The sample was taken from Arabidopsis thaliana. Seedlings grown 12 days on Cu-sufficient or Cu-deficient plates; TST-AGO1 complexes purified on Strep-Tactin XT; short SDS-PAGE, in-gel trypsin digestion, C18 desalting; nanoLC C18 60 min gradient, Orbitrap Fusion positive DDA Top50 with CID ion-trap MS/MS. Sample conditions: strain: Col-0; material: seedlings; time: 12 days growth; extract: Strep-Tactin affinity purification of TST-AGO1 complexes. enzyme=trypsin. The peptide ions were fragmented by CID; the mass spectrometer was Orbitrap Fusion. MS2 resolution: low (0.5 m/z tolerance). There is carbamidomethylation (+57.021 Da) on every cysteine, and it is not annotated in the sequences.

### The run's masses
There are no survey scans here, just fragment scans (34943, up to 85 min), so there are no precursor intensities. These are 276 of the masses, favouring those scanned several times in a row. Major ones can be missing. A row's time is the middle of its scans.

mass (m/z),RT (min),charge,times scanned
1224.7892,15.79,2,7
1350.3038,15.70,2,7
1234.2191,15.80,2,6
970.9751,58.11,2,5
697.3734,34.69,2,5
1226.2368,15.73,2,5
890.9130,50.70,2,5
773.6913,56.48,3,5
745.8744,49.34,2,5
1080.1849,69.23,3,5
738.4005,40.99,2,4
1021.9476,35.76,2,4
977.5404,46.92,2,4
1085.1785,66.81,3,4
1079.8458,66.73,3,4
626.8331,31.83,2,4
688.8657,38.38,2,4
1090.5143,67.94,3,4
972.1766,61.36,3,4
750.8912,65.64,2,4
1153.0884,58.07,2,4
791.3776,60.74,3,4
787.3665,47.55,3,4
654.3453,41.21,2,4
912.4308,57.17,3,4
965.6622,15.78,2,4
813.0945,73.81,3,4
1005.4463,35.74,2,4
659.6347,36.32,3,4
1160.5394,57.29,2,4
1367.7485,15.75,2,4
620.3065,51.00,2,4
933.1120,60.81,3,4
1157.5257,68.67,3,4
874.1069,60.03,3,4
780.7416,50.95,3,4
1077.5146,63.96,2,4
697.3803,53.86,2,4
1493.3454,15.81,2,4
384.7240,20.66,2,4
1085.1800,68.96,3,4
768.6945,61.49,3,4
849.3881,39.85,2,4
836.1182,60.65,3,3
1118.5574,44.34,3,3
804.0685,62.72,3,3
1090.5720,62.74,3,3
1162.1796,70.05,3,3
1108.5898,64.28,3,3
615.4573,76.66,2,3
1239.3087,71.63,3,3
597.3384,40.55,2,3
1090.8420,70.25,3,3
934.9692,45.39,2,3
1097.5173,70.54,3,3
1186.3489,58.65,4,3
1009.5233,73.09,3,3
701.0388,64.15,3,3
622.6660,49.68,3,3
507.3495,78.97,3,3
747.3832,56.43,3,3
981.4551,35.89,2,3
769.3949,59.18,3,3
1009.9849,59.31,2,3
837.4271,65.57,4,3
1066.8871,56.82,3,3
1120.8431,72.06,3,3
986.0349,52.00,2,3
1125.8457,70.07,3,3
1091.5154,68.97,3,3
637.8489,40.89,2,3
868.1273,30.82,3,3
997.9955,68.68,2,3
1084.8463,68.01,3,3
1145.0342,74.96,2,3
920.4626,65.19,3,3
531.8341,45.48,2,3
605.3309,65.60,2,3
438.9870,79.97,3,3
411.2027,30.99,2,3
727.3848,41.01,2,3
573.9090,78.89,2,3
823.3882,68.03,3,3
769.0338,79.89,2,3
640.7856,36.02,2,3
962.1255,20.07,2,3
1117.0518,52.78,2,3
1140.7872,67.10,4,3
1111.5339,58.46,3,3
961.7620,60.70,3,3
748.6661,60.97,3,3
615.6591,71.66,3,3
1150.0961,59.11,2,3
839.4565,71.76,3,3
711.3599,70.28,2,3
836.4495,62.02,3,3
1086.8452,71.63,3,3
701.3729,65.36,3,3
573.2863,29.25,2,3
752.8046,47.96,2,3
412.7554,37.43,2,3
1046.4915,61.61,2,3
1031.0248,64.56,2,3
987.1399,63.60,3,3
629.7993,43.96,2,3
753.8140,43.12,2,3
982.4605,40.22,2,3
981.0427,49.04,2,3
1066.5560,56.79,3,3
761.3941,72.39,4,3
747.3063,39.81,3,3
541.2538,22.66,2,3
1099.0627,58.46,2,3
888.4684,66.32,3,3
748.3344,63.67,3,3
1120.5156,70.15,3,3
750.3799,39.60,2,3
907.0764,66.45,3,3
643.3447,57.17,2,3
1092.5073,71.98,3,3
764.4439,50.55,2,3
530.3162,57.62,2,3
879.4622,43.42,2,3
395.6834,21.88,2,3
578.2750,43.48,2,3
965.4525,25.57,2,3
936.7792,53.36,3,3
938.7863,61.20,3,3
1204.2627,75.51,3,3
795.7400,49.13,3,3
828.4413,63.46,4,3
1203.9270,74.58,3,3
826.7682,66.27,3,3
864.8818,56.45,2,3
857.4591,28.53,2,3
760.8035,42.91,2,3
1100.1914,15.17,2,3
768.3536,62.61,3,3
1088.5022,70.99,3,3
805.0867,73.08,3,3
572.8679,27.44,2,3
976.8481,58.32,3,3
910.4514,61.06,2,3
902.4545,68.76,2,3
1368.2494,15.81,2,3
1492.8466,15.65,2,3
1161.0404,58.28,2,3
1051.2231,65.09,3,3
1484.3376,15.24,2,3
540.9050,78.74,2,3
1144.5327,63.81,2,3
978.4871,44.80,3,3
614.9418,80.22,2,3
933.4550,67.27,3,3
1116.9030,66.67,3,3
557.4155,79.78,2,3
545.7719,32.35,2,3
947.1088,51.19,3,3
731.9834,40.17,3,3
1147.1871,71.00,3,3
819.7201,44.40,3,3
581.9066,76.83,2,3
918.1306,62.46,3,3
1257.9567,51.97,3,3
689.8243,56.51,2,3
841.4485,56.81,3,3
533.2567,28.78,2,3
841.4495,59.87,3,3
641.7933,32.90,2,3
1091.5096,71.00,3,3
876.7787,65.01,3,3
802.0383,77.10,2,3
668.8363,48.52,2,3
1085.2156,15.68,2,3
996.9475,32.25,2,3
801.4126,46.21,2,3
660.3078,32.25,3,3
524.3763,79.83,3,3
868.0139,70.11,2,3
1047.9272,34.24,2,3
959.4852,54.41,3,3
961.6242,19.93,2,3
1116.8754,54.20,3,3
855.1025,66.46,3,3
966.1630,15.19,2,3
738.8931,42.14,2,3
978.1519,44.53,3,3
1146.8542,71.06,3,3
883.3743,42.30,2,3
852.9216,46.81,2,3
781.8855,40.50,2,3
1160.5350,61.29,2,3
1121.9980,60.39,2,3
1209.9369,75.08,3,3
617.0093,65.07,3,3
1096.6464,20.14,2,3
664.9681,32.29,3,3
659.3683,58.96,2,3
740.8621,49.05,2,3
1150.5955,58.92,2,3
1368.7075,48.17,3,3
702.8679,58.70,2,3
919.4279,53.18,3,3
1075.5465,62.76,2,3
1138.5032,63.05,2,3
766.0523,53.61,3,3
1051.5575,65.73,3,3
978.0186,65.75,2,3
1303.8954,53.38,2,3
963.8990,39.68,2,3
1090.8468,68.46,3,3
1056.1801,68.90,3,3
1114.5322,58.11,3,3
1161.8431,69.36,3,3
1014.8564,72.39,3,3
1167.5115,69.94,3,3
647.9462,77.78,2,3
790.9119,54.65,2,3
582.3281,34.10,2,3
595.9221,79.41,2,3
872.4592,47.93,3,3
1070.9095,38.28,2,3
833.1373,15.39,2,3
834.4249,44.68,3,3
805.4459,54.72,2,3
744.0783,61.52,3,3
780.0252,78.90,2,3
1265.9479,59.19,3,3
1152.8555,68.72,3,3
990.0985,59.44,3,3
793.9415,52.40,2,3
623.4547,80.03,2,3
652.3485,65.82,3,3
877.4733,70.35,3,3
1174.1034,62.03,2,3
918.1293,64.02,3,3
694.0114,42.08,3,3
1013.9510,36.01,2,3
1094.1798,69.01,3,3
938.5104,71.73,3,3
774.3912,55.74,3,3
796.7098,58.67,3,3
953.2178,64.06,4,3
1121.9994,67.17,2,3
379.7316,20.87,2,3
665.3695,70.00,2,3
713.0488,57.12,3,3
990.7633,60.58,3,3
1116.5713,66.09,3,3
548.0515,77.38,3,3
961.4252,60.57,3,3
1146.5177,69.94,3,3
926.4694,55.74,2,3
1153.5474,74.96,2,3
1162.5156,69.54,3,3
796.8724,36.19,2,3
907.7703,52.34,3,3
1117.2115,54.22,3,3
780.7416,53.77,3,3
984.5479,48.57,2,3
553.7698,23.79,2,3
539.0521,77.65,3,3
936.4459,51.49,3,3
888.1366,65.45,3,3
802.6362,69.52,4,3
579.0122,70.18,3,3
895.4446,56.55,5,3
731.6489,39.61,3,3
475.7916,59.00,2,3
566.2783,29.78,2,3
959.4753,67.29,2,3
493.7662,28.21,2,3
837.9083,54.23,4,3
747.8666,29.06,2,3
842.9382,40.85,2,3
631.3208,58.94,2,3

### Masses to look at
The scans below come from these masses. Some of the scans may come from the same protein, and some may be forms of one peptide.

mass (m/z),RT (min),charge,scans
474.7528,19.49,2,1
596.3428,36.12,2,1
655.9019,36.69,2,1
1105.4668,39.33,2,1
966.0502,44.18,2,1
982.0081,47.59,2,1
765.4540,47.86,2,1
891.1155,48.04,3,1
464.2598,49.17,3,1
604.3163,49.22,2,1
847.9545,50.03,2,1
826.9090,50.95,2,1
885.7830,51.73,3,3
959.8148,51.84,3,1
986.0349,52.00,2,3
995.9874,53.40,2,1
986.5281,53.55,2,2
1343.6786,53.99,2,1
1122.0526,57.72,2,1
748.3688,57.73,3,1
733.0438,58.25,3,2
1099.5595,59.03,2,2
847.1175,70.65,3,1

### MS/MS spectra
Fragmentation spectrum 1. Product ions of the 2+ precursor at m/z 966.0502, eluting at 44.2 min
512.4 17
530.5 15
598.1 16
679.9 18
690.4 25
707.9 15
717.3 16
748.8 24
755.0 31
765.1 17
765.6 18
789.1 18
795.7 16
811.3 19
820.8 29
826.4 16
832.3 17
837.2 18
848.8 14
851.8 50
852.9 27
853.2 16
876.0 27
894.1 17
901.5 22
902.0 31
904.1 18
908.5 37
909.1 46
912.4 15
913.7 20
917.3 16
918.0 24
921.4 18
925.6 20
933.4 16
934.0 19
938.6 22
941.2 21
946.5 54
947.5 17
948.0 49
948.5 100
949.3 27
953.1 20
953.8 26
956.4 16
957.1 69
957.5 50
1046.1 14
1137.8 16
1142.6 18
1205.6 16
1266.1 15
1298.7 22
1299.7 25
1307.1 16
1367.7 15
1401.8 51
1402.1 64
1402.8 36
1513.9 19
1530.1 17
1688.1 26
Leading candidate: ESGKKPTEIATVGLLYPK (prob. 0.90)
Source protein: Reticulon-like protein (AT9943_LOCUS22468, A0A7G2FGZ8)
Fragment annotation: precursor-H2O²⁺ (957.1); y_13 (1401.8); y_17²⁺ (902.0); y_6 (690.4); b_13 (1298.7); b_11 (1142.6); y_14²⁺ (765.6); b_5-H2O (512.4)

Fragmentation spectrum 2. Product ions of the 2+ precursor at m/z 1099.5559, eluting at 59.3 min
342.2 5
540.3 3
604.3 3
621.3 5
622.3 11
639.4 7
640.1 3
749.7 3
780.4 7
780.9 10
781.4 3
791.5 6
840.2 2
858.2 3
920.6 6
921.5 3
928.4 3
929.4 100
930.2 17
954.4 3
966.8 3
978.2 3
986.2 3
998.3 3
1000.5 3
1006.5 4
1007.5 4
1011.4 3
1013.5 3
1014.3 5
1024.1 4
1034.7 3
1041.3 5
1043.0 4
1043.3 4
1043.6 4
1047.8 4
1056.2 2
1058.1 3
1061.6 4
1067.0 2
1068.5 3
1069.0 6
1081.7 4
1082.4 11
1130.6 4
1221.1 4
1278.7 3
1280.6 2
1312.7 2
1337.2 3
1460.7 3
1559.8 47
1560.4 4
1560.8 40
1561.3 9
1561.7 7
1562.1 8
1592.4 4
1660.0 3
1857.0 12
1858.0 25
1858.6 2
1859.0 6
Leading candidate: NAGVPTVPGSDGLLQ(+0.98)STEEAVR (prob. 0.40); anything else (prob. 0.60)
Source protein: Biotin carboxylase, chloroplastic (CAC2, O04983), if the peptide is right
Fragment annotation: y_18²⁺ (929.4); y_15 (1559.8); y_18 (1857.0); b_7-NH3 (622.3); y_15²⁺ (780.9); b_7 (639.4); y_7 (791.5); b_7-H2O (621.3); b_4 (342.2); b_12-H2O (1034.7); b_14 (1278.7); b_6 (540.3)

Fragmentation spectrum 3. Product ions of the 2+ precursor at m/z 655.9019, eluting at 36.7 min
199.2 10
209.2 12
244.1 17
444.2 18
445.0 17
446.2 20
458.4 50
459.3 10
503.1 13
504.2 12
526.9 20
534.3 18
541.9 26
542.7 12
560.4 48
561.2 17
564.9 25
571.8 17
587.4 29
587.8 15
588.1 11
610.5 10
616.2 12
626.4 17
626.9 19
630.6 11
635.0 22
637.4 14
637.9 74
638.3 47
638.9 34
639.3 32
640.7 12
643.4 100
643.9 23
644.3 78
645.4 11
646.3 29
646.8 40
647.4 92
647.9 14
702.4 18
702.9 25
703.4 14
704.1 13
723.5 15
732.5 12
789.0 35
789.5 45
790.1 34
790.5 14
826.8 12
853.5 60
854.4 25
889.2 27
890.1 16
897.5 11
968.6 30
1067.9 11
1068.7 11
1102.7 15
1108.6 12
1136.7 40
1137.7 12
Leading candidate: ILVANRGEIAVR (prob. 0.90)
Source protein: Biotin carboxylase, chloroplastic (CAC2, O04983)
Fragment annotation: b_8 (853.5); y_4 (458.4); precursor-H2O²⁺ (646.8); b_11 (1136.7); y_5 (587.4); b_8 isotope (854.4); y_6-H2O (626.4); b_2-H2O (209.2); b_11 isotope (1137.7); y_8-NH3 (897.5); a_2 (199.2); y_4 isotope (459.3)

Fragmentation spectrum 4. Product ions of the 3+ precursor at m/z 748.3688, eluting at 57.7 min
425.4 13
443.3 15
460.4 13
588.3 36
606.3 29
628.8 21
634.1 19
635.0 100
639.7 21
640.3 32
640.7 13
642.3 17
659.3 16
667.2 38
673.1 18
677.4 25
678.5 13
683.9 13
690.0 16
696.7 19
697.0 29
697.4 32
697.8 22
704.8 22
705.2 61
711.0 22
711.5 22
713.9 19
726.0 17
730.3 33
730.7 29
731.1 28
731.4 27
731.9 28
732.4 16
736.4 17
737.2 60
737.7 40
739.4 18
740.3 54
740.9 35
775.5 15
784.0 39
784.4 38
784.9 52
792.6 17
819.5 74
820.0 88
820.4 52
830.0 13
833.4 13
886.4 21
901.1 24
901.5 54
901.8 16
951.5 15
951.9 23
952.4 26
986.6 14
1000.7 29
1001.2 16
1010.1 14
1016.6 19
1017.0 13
Leading candidate: (+42.01)-ALDTYASSNPNDVHEDVLLK (prob. 0.90)
Source protein: Reticulon-like protein (AT9943_LOCUS22468, A0A7G2FGZ8)
Fragment annotation: y_17³⁺ (635.0); y_15²⁺ (819.5); y_13²⁺ (740.3); y_14²⁺ (784.0); y_11²⁺ (640.3); y_12²⁺ (697.0); b_5 (606.3); y_8 (952.4); b_6 (677.4); y_16²⁺ (901.1); b_16²⁺ (886.4); b_6-H2O (659.3); b_4 (443.3); y_17²⁺ (951.5); b_6 isotope (678.5); b_8-H2O (833.4)

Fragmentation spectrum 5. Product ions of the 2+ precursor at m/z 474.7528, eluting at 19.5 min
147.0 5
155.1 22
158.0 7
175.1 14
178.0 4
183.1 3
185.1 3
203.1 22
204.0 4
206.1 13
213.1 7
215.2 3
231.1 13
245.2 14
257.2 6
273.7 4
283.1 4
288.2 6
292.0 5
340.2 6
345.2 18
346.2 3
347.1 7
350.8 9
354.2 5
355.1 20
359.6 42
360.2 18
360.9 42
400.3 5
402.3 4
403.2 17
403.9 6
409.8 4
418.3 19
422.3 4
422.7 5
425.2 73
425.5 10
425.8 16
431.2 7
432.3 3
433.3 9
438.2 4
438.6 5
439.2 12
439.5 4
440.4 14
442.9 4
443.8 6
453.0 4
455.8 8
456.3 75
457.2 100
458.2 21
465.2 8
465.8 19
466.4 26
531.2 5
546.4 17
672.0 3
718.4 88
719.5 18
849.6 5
Leading candidate: VMGDKATAR (prob. 0.99)
Source protein: Biotin carboxylase, chloroplastic (CAC2, O04983)
Fragment annotation: y_7 (718.4); y_8²⁺ (425.2); y_7²⁺ (359.6); a_2 (203.1); y_4 (418.3); precursor-H2O²⁺ (465.8); y_7 isotope (719.5); y_5 (546.4); b_4 (403.2); y_1 (175.1); b_2 (231.1); y_7-H2O²⁺ (350.8); b_2-H2O (213.1); y_3 (347.1); b_3 (288.2); b_5 (531.2); y_4-H2O (400.3); y_5²⁺ (273.7)

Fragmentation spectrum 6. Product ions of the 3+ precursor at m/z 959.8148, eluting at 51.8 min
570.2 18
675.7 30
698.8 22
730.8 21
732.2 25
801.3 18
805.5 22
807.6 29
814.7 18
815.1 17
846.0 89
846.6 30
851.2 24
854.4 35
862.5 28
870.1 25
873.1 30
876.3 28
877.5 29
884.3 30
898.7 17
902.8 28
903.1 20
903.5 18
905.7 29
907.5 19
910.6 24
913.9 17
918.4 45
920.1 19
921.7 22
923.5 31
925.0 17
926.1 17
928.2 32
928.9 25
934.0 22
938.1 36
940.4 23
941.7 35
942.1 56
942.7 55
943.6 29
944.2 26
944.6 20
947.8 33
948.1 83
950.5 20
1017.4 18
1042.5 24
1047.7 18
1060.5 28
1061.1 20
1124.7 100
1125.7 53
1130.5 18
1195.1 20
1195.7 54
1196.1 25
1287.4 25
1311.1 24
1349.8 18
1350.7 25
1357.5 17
Leading candidate: LLDDGDERKGPMSLPQPYTFKPSPST at M+1 (prob. 0.30); LLDDGDERKGPMSLPQ(+0.98)PYTFKPSPST (prob. 0.05); anything else (prob. 0.65)
The extra dalton could be deamidation or an isotope peak.
Source protein: Reticulon-like protein (AT9943_LOCUS22468, A0A7G2FGZ8), if the peptide is right
Fragment annotation for the first candidate: y_10 or y_20²⁺ (1124.7); y_23³⁺ (846.0); y_17²⁺ (918.4); y_24³⁺ (884.3); y_19²⁺ (1060.5); b_23²⁺ (1287.4); y_13²⁺ (732.2); b_9 (1042.5); b_21²⁺ (1195.1); y_12 (1349.8)

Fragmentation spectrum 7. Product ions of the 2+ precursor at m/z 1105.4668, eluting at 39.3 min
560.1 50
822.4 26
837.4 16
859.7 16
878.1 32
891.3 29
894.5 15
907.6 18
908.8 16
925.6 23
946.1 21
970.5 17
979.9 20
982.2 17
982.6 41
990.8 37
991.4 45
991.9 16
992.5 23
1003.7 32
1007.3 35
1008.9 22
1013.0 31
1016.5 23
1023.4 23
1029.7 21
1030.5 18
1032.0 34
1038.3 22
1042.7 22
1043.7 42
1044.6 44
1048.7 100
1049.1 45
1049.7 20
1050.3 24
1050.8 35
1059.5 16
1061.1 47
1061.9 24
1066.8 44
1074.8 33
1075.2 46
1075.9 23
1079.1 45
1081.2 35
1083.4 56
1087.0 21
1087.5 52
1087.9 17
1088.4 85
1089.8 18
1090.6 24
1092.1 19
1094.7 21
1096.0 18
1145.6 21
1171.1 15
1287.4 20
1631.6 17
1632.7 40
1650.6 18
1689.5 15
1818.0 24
Leading candidate: no confident match

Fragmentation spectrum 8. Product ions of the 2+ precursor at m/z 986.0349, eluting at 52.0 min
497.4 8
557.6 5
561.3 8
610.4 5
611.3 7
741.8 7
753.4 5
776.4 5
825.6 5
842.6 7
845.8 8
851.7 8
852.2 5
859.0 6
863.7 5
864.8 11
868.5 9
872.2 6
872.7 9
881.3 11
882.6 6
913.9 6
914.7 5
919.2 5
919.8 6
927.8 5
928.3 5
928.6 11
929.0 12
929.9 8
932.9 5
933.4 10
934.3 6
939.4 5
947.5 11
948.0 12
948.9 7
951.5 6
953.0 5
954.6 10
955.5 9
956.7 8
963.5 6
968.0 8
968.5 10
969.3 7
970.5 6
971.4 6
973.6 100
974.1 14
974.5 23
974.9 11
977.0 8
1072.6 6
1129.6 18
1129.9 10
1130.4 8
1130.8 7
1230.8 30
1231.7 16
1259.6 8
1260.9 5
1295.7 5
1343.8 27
Leading candidate: ALNDTIITGVPTTINYHK (prob. 0.90)
Source protein: Biotin carboxylase, chloroplastic (CAC2, O04983)
Fragment annotation: y_8 (973.6); y_11 (1230.8); y_12 (1343.8); y_10 (1129.6); y_11 isotope (1231.7); y_4 (561.3); precursor-H2O²⁺ (977.0); b_5-H2O (497.4); b_6-NH3 (611.3); b_8 (842.6); b_9-NH3 (882.6); y_9 (1072.6); b_6-H2O (610.4); b_8-NH3 (825.6)

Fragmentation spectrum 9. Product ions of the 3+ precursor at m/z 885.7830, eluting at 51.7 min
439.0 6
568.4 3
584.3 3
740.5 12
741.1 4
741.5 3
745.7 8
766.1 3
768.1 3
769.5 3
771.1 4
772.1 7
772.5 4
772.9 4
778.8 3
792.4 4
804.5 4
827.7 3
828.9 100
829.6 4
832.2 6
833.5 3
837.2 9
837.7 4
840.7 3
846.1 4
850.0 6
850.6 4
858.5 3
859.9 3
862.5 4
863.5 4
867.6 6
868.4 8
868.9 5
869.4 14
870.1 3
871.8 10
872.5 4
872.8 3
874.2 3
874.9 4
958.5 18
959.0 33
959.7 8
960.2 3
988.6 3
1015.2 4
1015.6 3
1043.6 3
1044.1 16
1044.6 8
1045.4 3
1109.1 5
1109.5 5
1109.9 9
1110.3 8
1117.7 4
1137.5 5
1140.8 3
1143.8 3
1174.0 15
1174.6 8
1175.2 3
Leading candidate: TAHEMGIPCVAVYSTIDKDALHVK (prob. 0.90)
Source protein: Biotin carboxylase, chloroplastic (CAC2, O04983)
Fragment annotation: y_22³⁺ (828.9); y_17²⁺ (958.5); y_19²⁺ (1044.1); y_21²⁺ (1174.0); b_8 (837.2); b_4 (439.0); y_20²⁺ (1109.1); y_7-H2O (792.4)

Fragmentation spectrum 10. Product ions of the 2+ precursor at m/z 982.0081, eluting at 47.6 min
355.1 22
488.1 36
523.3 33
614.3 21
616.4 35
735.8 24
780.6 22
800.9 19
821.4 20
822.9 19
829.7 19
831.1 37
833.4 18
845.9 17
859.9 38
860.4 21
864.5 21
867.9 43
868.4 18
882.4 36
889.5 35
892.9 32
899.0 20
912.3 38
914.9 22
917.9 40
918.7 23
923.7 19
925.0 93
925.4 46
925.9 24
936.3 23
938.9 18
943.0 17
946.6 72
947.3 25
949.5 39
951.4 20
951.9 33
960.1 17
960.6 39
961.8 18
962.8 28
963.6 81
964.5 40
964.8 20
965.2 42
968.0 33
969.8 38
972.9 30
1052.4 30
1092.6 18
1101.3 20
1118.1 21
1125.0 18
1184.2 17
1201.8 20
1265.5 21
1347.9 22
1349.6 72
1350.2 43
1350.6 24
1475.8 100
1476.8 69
Leading candidate: KGPMSLPQPYTFKPSPST (prob. 0.90)
Source protein: Reticulon-like protein (AT9943_LOCUS22468, A0A7G2FGZ8)
Fragment annotation: b_13 (1475.8); y_12 (1349.6); b_13 isotope (1476.8); y_17²⁺ (917.9); y_5 (488.1); y_6 (616.4); y_16²⁺ (889.5); precursor-H2O²⁺ (972.9); b_12 (1347.9); b_6 (614.3); y_8 (864.5); b_8-H2O (821.4)

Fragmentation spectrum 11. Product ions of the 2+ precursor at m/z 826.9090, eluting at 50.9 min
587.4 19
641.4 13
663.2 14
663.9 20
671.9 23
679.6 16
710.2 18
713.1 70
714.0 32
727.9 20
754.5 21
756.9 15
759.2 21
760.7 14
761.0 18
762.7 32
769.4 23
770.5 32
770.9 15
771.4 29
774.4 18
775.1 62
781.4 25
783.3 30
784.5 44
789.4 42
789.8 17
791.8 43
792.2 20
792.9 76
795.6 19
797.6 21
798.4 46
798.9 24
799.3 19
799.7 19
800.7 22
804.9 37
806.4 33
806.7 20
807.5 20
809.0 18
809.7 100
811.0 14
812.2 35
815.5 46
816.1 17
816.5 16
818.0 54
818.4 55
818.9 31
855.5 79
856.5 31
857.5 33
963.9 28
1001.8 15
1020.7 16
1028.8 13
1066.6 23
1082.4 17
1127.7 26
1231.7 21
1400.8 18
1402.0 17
Leading candidate: DHGIN(+0.98)FIGPNPDSIR (prob. 0.45); DHGINFIGPN(+0.98)PDSIR (prob. 0.05); anything else (prob. 0.50)
The peaks do not settle the modification site.
Source protein: Biotin carboxylase, chloroplastic (CAC2, O04983), if the peptide is right
Fragment annotation for the first candidate: y_8 (855.5); precursor-H2O²⁺ (818.0); y_7 or b_7 (798.4); y_8 isotope (856.5); b_7-NH3 or y_7-NH3 (781.4); y_14²⁺ (769.4); b_10 (1066.6); y_5 (587.4); y_13 (1400.8); y_13 isotope (1402.0)

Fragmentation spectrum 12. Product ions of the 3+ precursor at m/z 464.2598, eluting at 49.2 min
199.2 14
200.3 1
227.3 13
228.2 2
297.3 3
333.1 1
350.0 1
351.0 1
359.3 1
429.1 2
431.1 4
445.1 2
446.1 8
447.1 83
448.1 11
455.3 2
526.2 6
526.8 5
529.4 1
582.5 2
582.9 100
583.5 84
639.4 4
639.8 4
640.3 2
Leading candidate: LILDVEDFKNGK (prob. 0.99)
Source protein: Biotin carboxylase, chloroplastic (CAC2, O04983)
Fragment annotation: y_10²⁺ (582.9); a_2 (199.2); b_2 (227.3); y_9²⁺ (526.2); y_11²⁺ (639.4); y_5²⁺ (297.3); b_4 (455.3)

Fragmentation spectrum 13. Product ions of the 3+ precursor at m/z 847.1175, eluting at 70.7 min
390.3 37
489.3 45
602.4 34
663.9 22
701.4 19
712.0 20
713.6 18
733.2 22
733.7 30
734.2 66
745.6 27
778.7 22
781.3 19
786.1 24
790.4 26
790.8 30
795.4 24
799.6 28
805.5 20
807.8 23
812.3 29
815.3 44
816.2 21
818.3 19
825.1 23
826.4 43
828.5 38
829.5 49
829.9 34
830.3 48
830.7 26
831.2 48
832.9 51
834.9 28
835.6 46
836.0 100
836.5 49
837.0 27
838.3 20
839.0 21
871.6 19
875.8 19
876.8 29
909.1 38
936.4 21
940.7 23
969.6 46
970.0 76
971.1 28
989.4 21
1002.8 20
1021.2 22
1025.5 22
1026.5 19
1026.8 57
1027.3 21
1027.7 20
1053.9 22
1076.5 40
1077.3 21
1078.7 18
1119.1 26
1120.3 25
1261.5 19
Leading candidate: LTVEPAEGGEQSILEADVVLVSAGR (prob. 0.80); anything else (prob. 0.20)
Source protein: Dihydrolipoyl dehydrogenase 1, mitochondrial (LPD1, Q9M5K3), if the peptide is right
Fragment annotation: b_19²⁺ (969.6); y_5 (489.3); y_4 (390.3); y_6 (602.4); b_22²⁺ (1119.1); y_7 (701.4)

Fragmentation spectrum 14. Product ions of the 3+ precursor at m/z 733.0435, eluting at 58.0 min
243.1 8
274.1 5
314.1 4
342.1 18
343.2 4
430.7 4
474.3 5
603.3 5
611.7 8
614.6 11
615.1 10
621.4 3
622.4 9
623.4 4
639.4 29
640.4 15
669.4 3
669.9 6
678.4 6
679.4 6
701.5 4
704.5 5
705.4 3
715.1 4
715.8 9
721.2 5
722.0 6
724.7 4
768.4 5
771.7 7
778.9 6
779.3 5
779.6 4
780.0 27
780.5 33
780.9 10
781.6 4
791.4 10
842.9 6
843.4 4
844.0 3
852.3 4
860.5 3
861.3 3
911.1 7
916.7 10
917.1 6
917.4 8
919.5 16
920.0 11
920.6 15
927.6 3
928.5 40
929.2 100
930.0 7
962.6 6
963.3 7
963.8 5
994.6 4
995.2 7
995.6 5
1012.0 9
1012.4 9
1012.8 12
Leading candidate: NAGVPTVPGSDGLLQSTEEAVR (prob. 0.90)
Source protein: Biotin carboxylase, chloroplastic (CAC2, O04983)
Fragment annotation: y_18²⁺ (928.5); b_7 (639.4); y_15²⁺ (780.0); b_4 (342.1); y_8 (919.5); b_7 isotope (640.4); y_7 (791.4); b_21²⁺ (1012.0); b_7-NH3 (622.4); b_3 (243.1); y_2 (274.1); y_4 (474.3); y_5 (603.3); b_11 (995.6); b_7-NH3 isotope (623.4); b_7-H2O (621.4)

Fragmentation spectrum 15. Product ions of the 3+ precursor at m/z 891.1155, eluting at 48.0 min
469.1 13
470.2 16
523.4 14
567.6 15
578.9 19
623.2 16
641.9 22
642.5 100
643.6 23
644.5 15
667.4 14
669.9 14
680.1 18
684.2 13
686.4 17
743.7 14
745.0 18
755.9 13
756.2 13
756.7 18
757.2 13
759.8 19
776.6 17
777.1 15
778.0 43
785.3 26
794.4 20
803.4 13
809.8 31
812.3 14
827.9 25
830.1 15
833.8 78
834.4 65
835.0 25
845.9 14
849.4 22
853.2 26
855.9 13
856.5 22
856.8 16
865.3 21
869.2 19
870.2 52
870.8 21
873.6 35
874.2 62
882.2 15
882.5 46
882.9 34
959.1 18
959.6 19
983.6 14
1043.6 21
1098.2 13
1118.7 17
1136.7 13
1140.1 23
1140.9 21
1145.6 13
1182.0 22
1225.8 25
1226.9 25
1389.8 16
Leading candidate: TAHEM(+15.99)GIPCVAVYSTIDKDALHVK (prob. 0.99)
Source protein: Biotin carboxylase, chloroplastic (CAC2, O04983)
Fragment annotation: b_16²⁺ (874.2); b_22³⁺ (809.8); y_10 (1140.1); y_21²⁺ (1182.0); b_12²⁺ (641.9); y_10 isotope (1140.9); b_16-H2O²⁺ (865.3); b_7 (756.7); y_12 (1389.8); y_5 (567.6); y_15²⁺ (830.1)

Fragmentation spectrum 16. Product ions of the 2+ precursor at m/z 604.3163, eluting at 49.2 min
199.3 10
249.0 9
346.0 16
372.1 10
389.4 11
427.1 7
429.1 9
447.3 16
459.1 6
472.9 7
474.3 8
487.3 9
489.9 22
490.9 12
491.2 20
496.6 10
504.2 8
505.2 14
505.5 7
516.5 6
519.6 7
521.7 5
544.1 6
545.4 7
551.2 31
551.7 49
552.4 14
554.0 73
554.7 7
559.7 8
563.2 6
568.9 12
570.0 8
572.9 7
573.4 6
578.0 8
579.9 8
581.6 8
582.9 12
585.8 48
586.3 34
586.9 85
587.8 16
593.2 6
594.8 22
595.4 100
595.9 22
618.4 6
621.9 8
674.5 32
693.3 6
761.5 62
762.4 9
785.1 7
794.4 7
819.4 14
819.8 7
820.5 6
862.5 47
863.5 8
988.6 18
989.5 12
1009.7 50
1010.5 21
Leading candidate: TPFTSGLDLEK (prob. 0.99)
Source protein: Dihydrolipoyl dehydrogenase 1, mitochondrial (LPD1, Q9M5K3) (or a close relative)
Fragment annotation: precursor-H2O²⁺ (595.4); y_10²⁺ (554.0); y_7 (761.5); y_9 (1009.7); y_8 (862.5); y_6 (674.5); y_9 isotope (1010.5); b_4 (447.3); y_9²⁺ (505.2); b_8 (819.4); y_3 (389.4); b_2 (199.3); y_4-NH3 (487.3); y_7 isotope (762.4); y_8 isotope (863.5); y_4 (504.2); b_6-H2O (573.4)

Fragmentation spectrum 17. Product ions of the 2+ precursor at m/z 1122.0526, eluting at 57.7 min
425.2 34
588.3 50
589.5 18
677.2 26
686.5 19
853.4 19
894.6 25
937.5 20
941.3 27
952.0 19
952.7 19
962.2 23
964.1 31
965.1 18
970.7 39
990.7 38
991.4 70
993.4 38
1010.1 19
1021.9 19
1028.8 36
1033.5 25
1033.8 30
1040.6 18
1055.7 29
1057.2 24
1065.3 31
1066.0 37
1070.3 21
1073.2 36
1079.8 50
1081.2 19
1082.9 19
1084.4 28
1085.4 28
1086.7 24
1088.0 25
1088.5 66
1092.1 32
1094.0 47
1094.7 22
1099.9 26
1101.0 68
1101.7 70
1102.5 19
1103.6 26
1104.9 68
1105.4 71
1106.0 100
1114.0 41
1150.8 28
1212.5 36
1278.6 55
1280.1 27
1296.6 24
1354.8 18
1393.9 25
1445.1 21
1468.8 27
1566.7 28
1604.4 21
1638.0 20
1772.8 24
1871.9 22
Leading candidate: (+42.01)-ALDTYASSNPNDVHEDVLLK (prob. 0.90)
Source protein: Reticulon-like protein (AT9943_LOCUS22468, A0A7G2FGZ8)
Fragment annotation: y_11 (1278.6); b_5-H2O (588.3); precursor-NH3²⁺ (1114.0); y_19²⁺ (1066.0); b_4-H2O (425.2); y_14 (1566.7); b_6 (677.2); a_9 (937.5); y_15 (1638.0); y_8 (952.7); y_7 (853.4); b_5-H2O isotope (589.5)

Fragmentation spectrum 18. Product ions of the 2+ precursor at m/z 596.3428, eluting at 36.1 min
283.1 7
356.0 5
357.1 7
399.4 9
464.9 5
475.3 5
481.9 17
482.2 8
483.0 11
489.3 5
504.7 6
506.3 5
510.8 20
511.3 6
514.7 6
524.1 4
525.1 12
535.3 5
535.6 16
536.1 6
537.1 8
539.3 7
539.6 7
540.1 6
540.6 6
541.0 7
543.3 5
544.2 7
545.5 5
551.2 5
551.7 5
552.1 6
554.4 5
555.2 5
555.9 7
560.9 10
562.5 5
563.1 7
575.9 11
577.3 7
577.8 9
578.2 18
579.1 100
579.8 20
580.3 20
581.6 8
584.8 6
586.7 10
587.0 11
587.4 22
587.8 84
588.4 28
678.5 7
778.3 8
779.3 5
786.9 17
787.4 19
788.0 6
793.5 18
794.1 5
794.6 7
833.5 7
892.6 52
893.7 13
Leading candidate: NGKVDTAFIVK (prob. 0.99)
Source protein: Biotin carboxylase, chloroplastic (CAC2, O04983)
Fragment annotation: y_8 (892.6); y_9²⁺ (510.8); y_7 (793.5); y_8 isotope (893.7); b_4 (399.4); b_3-NH3 (283.1); b_8 (833.5); y_6 (678.5); y_4 (506.3)

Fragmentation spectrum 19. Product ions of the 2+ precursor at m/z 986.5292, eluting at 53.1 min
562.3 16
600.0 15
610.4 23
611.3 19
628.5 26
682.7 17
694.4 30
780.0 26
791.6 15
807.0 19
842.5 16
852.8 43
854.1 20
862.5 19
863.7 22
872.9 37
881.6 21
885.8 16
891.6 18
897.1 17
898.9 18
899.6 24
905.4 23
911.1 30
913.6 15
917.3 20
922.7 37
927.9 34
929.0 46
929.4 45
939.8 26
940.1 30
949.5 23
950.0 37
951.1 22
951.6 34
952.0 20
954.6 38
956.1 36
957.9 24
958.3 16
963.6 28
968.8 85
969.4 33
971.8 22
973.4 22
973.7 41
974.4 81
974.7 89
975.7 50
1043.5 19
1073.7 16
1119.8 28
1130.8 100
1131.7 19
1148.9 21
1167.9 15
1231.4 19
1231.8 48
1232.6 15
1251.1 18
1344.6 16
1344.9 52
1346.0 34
Leading candidate: ALNDTIITGVPTTIN(+0.98)YHK (prob. 0.85); anything else (prob. 0.15)
Source protein: Biotin carboxylase, chloroplastic (CAC2, O04983)
Fragment annotation: y_10 (1130.8); y_8 (974.7); y_12 (1344.9); y_8 isotope (975.7); y_11 (1231.8); y_12 isotope (1346.0); b_6 (628.5); b_9 (899.6); b_6-H2O (610.4); b_9-H2O (881.6); y_10 isotope (1131.7); b_8 (842.5); y_4 (562.3); y_9 (1073.7)

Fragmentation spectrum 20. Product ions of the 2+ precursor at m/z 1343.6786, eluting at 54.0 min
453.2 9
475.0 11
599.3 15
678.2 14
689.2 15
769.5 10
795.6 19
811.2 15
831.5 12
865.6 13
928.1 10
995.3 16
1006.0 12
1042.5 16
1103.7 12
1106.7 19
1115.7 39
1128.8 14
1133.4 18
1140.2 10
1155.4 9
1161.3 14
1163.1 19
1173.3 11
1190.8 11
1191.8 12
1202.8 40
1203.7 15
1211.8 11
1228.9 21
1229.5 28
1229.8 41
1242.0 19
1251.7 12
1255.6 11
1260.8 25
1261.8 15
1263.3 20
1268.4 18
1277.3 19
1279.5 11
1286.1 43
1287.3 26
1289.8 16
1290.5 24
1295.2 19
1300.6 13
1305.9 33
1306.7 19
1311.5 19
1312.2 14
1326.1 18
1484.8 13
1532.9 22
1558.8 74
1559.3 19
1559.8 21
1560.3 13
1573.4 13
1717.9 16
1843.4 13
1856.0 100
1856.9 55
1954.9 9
Against scan 14, the neutral mass is about 489.23 Da heavier. Shifted by that mass: scan 14's b_4 to 831.5 (b_8 here), b_7 to 1128.8 (b_11 here), b_11 to 1484.8 (b_15 here).
Leading candidate: ETMKNAGVPTVPGSDGLLQSTEEAVR (prob. 0.90)
Source protein: Biotin carboxylase, chloroplastic (CAC2, O04983)
Fragment annotation: y_18 (1856.0); y_15 (1558.8); y_18 isotope (1856.9); y_11 (1202.8); y_24²⁺ (1228.9); y_11 isotope (1203.7); b_11 (1128.8); b_15 (1484.8); b_8 (831.5); y_25²⁺ (1279.5); y_19 (1954.9)

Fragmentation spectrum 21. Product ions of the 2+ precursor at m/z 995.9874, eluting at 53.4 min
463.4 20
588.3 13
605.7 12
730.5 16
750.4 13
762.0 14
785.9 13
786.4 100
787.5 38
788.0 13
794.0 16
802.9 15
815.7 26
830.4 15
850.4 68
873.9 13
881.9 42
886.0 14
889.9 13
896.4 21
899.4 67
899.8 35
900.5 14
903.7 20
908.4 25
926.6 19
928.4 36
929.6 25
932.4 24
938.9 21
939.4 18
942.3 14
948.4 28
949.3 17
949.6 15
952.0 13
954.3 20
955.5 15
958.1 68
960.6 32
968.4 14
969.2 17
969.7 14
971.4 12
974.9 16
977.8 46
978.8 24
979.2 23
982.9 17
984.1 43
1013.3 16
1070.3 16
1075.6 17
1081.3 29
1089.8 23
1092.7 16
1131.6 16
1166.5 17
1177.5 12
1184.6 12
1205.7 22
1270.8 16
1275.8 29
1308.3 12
Leading candidate: QANPSFNAYVLPTPNDSR (prob. 0.60); LQNNRWSDSPRAYNNR (prob. 0.05); anything else (prob. 0.35)
More than one peptide fits the precursor and some of the fragments.
Source protein: Hydroxyproline-rich glycoprotein family protein (At3g26910, Q9LW19), if the peptide is right
Fragment annotation for the first candidate: y_7 (786.4); y_8 (899.4); y_7 isotope (787.5); b_11 (1205.7); y_16²⁺ (896.4); b_10-NH3 (1075.6); b_10 (1092.7); b_8 (830.4); y_5 (588.3)

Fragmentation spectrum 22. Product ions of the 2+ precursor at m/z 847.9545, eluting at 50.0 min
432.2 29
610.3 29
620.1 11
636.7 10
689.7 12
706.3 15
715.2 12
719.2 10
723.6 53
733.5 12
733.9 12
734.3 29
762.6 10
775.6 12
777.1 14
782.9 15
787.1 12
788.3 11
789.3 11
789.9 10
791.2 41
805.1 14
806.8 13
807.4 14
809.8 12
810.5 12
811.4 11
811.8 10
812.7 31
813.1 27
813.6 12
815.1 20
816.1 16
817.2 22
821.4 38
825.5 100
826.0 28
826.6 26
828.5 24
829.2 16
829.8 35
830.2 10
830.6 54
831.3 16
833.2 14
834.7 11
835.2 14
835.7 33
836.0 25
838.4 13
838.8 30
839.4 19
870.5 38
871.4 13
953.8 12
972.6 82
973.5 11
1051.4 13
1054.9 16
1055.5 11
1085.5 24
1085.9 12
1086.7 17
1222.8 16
Leading candidate: NGSTLHLFPSALPGGAR (prob. 0.99)
Source protein: Snurportin-1 (At4g24880, Q93ZD6)
Fragment annotation: y_9 (825.5); y_10 (972.6); b_7 (723.6); y_16²⁺ (791.2); b_8 (870.5); precursor-H2O²⁺ (838.8); b_6 (610.3); y_11 (1085.5); y_12 (1222.8); b_8 isotope (871.4); y_10 isotope (973.5); y_14²⁺ (719.2); y_15²⁺ (762.6)

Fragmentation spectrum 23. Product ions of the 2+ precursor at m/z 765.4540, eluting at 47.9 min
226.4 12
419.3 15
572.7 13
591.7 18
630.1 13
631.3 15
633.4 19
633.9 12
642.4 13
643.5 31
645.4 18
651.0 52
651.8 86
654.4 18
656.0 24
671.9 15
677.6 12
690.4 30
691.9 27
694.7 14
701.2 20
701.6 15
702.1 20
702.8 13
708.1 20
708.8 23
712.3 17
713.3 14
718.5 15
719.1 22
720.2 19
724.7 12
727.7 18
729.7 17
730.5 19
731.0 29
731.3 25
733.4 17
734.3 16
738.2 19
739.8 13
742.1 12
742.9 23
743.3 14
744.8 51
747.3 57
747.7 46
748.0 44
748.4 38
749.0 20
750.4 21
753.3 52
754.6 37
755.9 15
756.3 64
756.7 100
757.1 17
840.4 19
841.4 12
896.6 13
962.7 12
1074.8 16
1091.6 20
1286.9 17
Leading candidate: KPTEIATVGLLYPK (prob. 0.90)
Source protein: Reticulon-like protein (AT9943_LOCUS22468, A0A7G2FGZ8)
Fragment annotation: precursor-H2O²⁺ (756.7); y_6 (690.4); b_8 (840.4); y_5 (633.4); b_12 (1286.9); y_10 (1074.8); y_13²⁺ (701.6); b_8 isotope (841.4)

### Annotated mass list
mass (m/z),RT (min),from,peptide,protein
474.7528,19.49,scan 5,VMGDKATAR,CAC2
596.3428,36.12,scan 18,NGKVDTAFIVK,CAC2
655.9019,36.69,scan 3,ILVANRGEIAVR,CAC2
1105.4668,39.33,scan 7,not assigned,-
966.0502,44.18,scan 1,ESGKKPTEIATVGLLYPK,Reticulon-like protein (A0A7G2FGZ8)
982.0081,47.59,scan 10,KGPMSLPQPYTFKPSPST,Reticulon-like protein (A0A7G2FGZ8)
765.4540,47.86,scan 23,KPTEIATVGLLYPK,Reticulon-like protein (A0A7G2FGZ8)
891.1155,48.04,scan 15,TAHEM(+15.99)GIPCVAVYSTIDKDALHVK,CAC2
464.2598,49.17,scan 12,LILDVEDFKNGK,CAC2
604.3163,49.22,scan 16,TPFTSGLDLEK,LPD1 (or a close relative)
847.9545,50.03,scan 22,NGSTLHLFPSALPGGAR,Snurportin-1 (Q93ZD6)
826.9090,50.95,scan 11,DHGIN(+0.98)FIGPNPDSIR (only a guess),"CAC2, if the peptide is right"
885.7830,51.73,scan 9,TAHEMGIPCVAVYSTIDKDALHVK,CAC2
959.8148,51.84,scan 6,LLDDGDERKGPMSLPQPYTFKPSPST at M+1 (only a guess),"Reticulon-like protein (A0A7G2FGZ8), if the peptide is right"
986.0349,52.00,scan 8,ALNDTIITGVPTTINYHK,CAC2
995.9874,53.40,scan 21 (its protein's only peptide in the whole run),QANPSFNAYVLPTPNDSR (uncertain),"Hydroxyproline-rich glycoprotein family protein (Q9LW19), if the peptide is right (rests on one peptide)"
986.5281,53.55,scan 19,ALNDTIITGVPTTIN(+0.98)YHK,CAC2
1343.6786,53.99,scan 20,ETMKNAGVPTVPGSDGLLQSTEEAVR,CAC2
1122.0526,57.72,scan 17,(+42.01)-ALDTYASSNPNDVHEDVLLK,Reticulon-like protein (A0A7G2FGZ8)
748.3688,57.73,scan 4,(+42.01)-ALDTYASSNPNDVHEDVLLK,Reticulon-like protein (A0A7G2FGZ8)
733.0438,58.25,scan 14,NAGVPTVPGSDGLLQSTEEAVR,CAC2
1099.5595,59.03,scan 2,NAGVPTVPGSDGLLQ(+0.98)STEEAVR (only a guess),"CAC2, if the peptide is right"
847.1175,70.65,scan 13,LTVEPAEGGEQSILEADVVLVSAGR (uncertain),"LPD1, if the peptide is right"

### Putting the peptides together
- Scans 1, 4, 10, 17 and 23: 4 peptides of Reticulon-like protein (AT9943_LOCUS22468, A0A7G2FGZ8). These scans cover residues 985-1004, 1023-1040 and 1082-1099 of its 1099 residues. Scan 6 may belong here too.
- Scans 3, 5, 8, 9, 12, 14, 15, 18, 19 and 20: 8 peptides of Biotin carboxylase, chloroplastic (CAC2, O04983). These scans cover residues 77-88, 92-115, 184-218 and 478-515 of its 537 residues. Scans 2 and 11 may belong here too.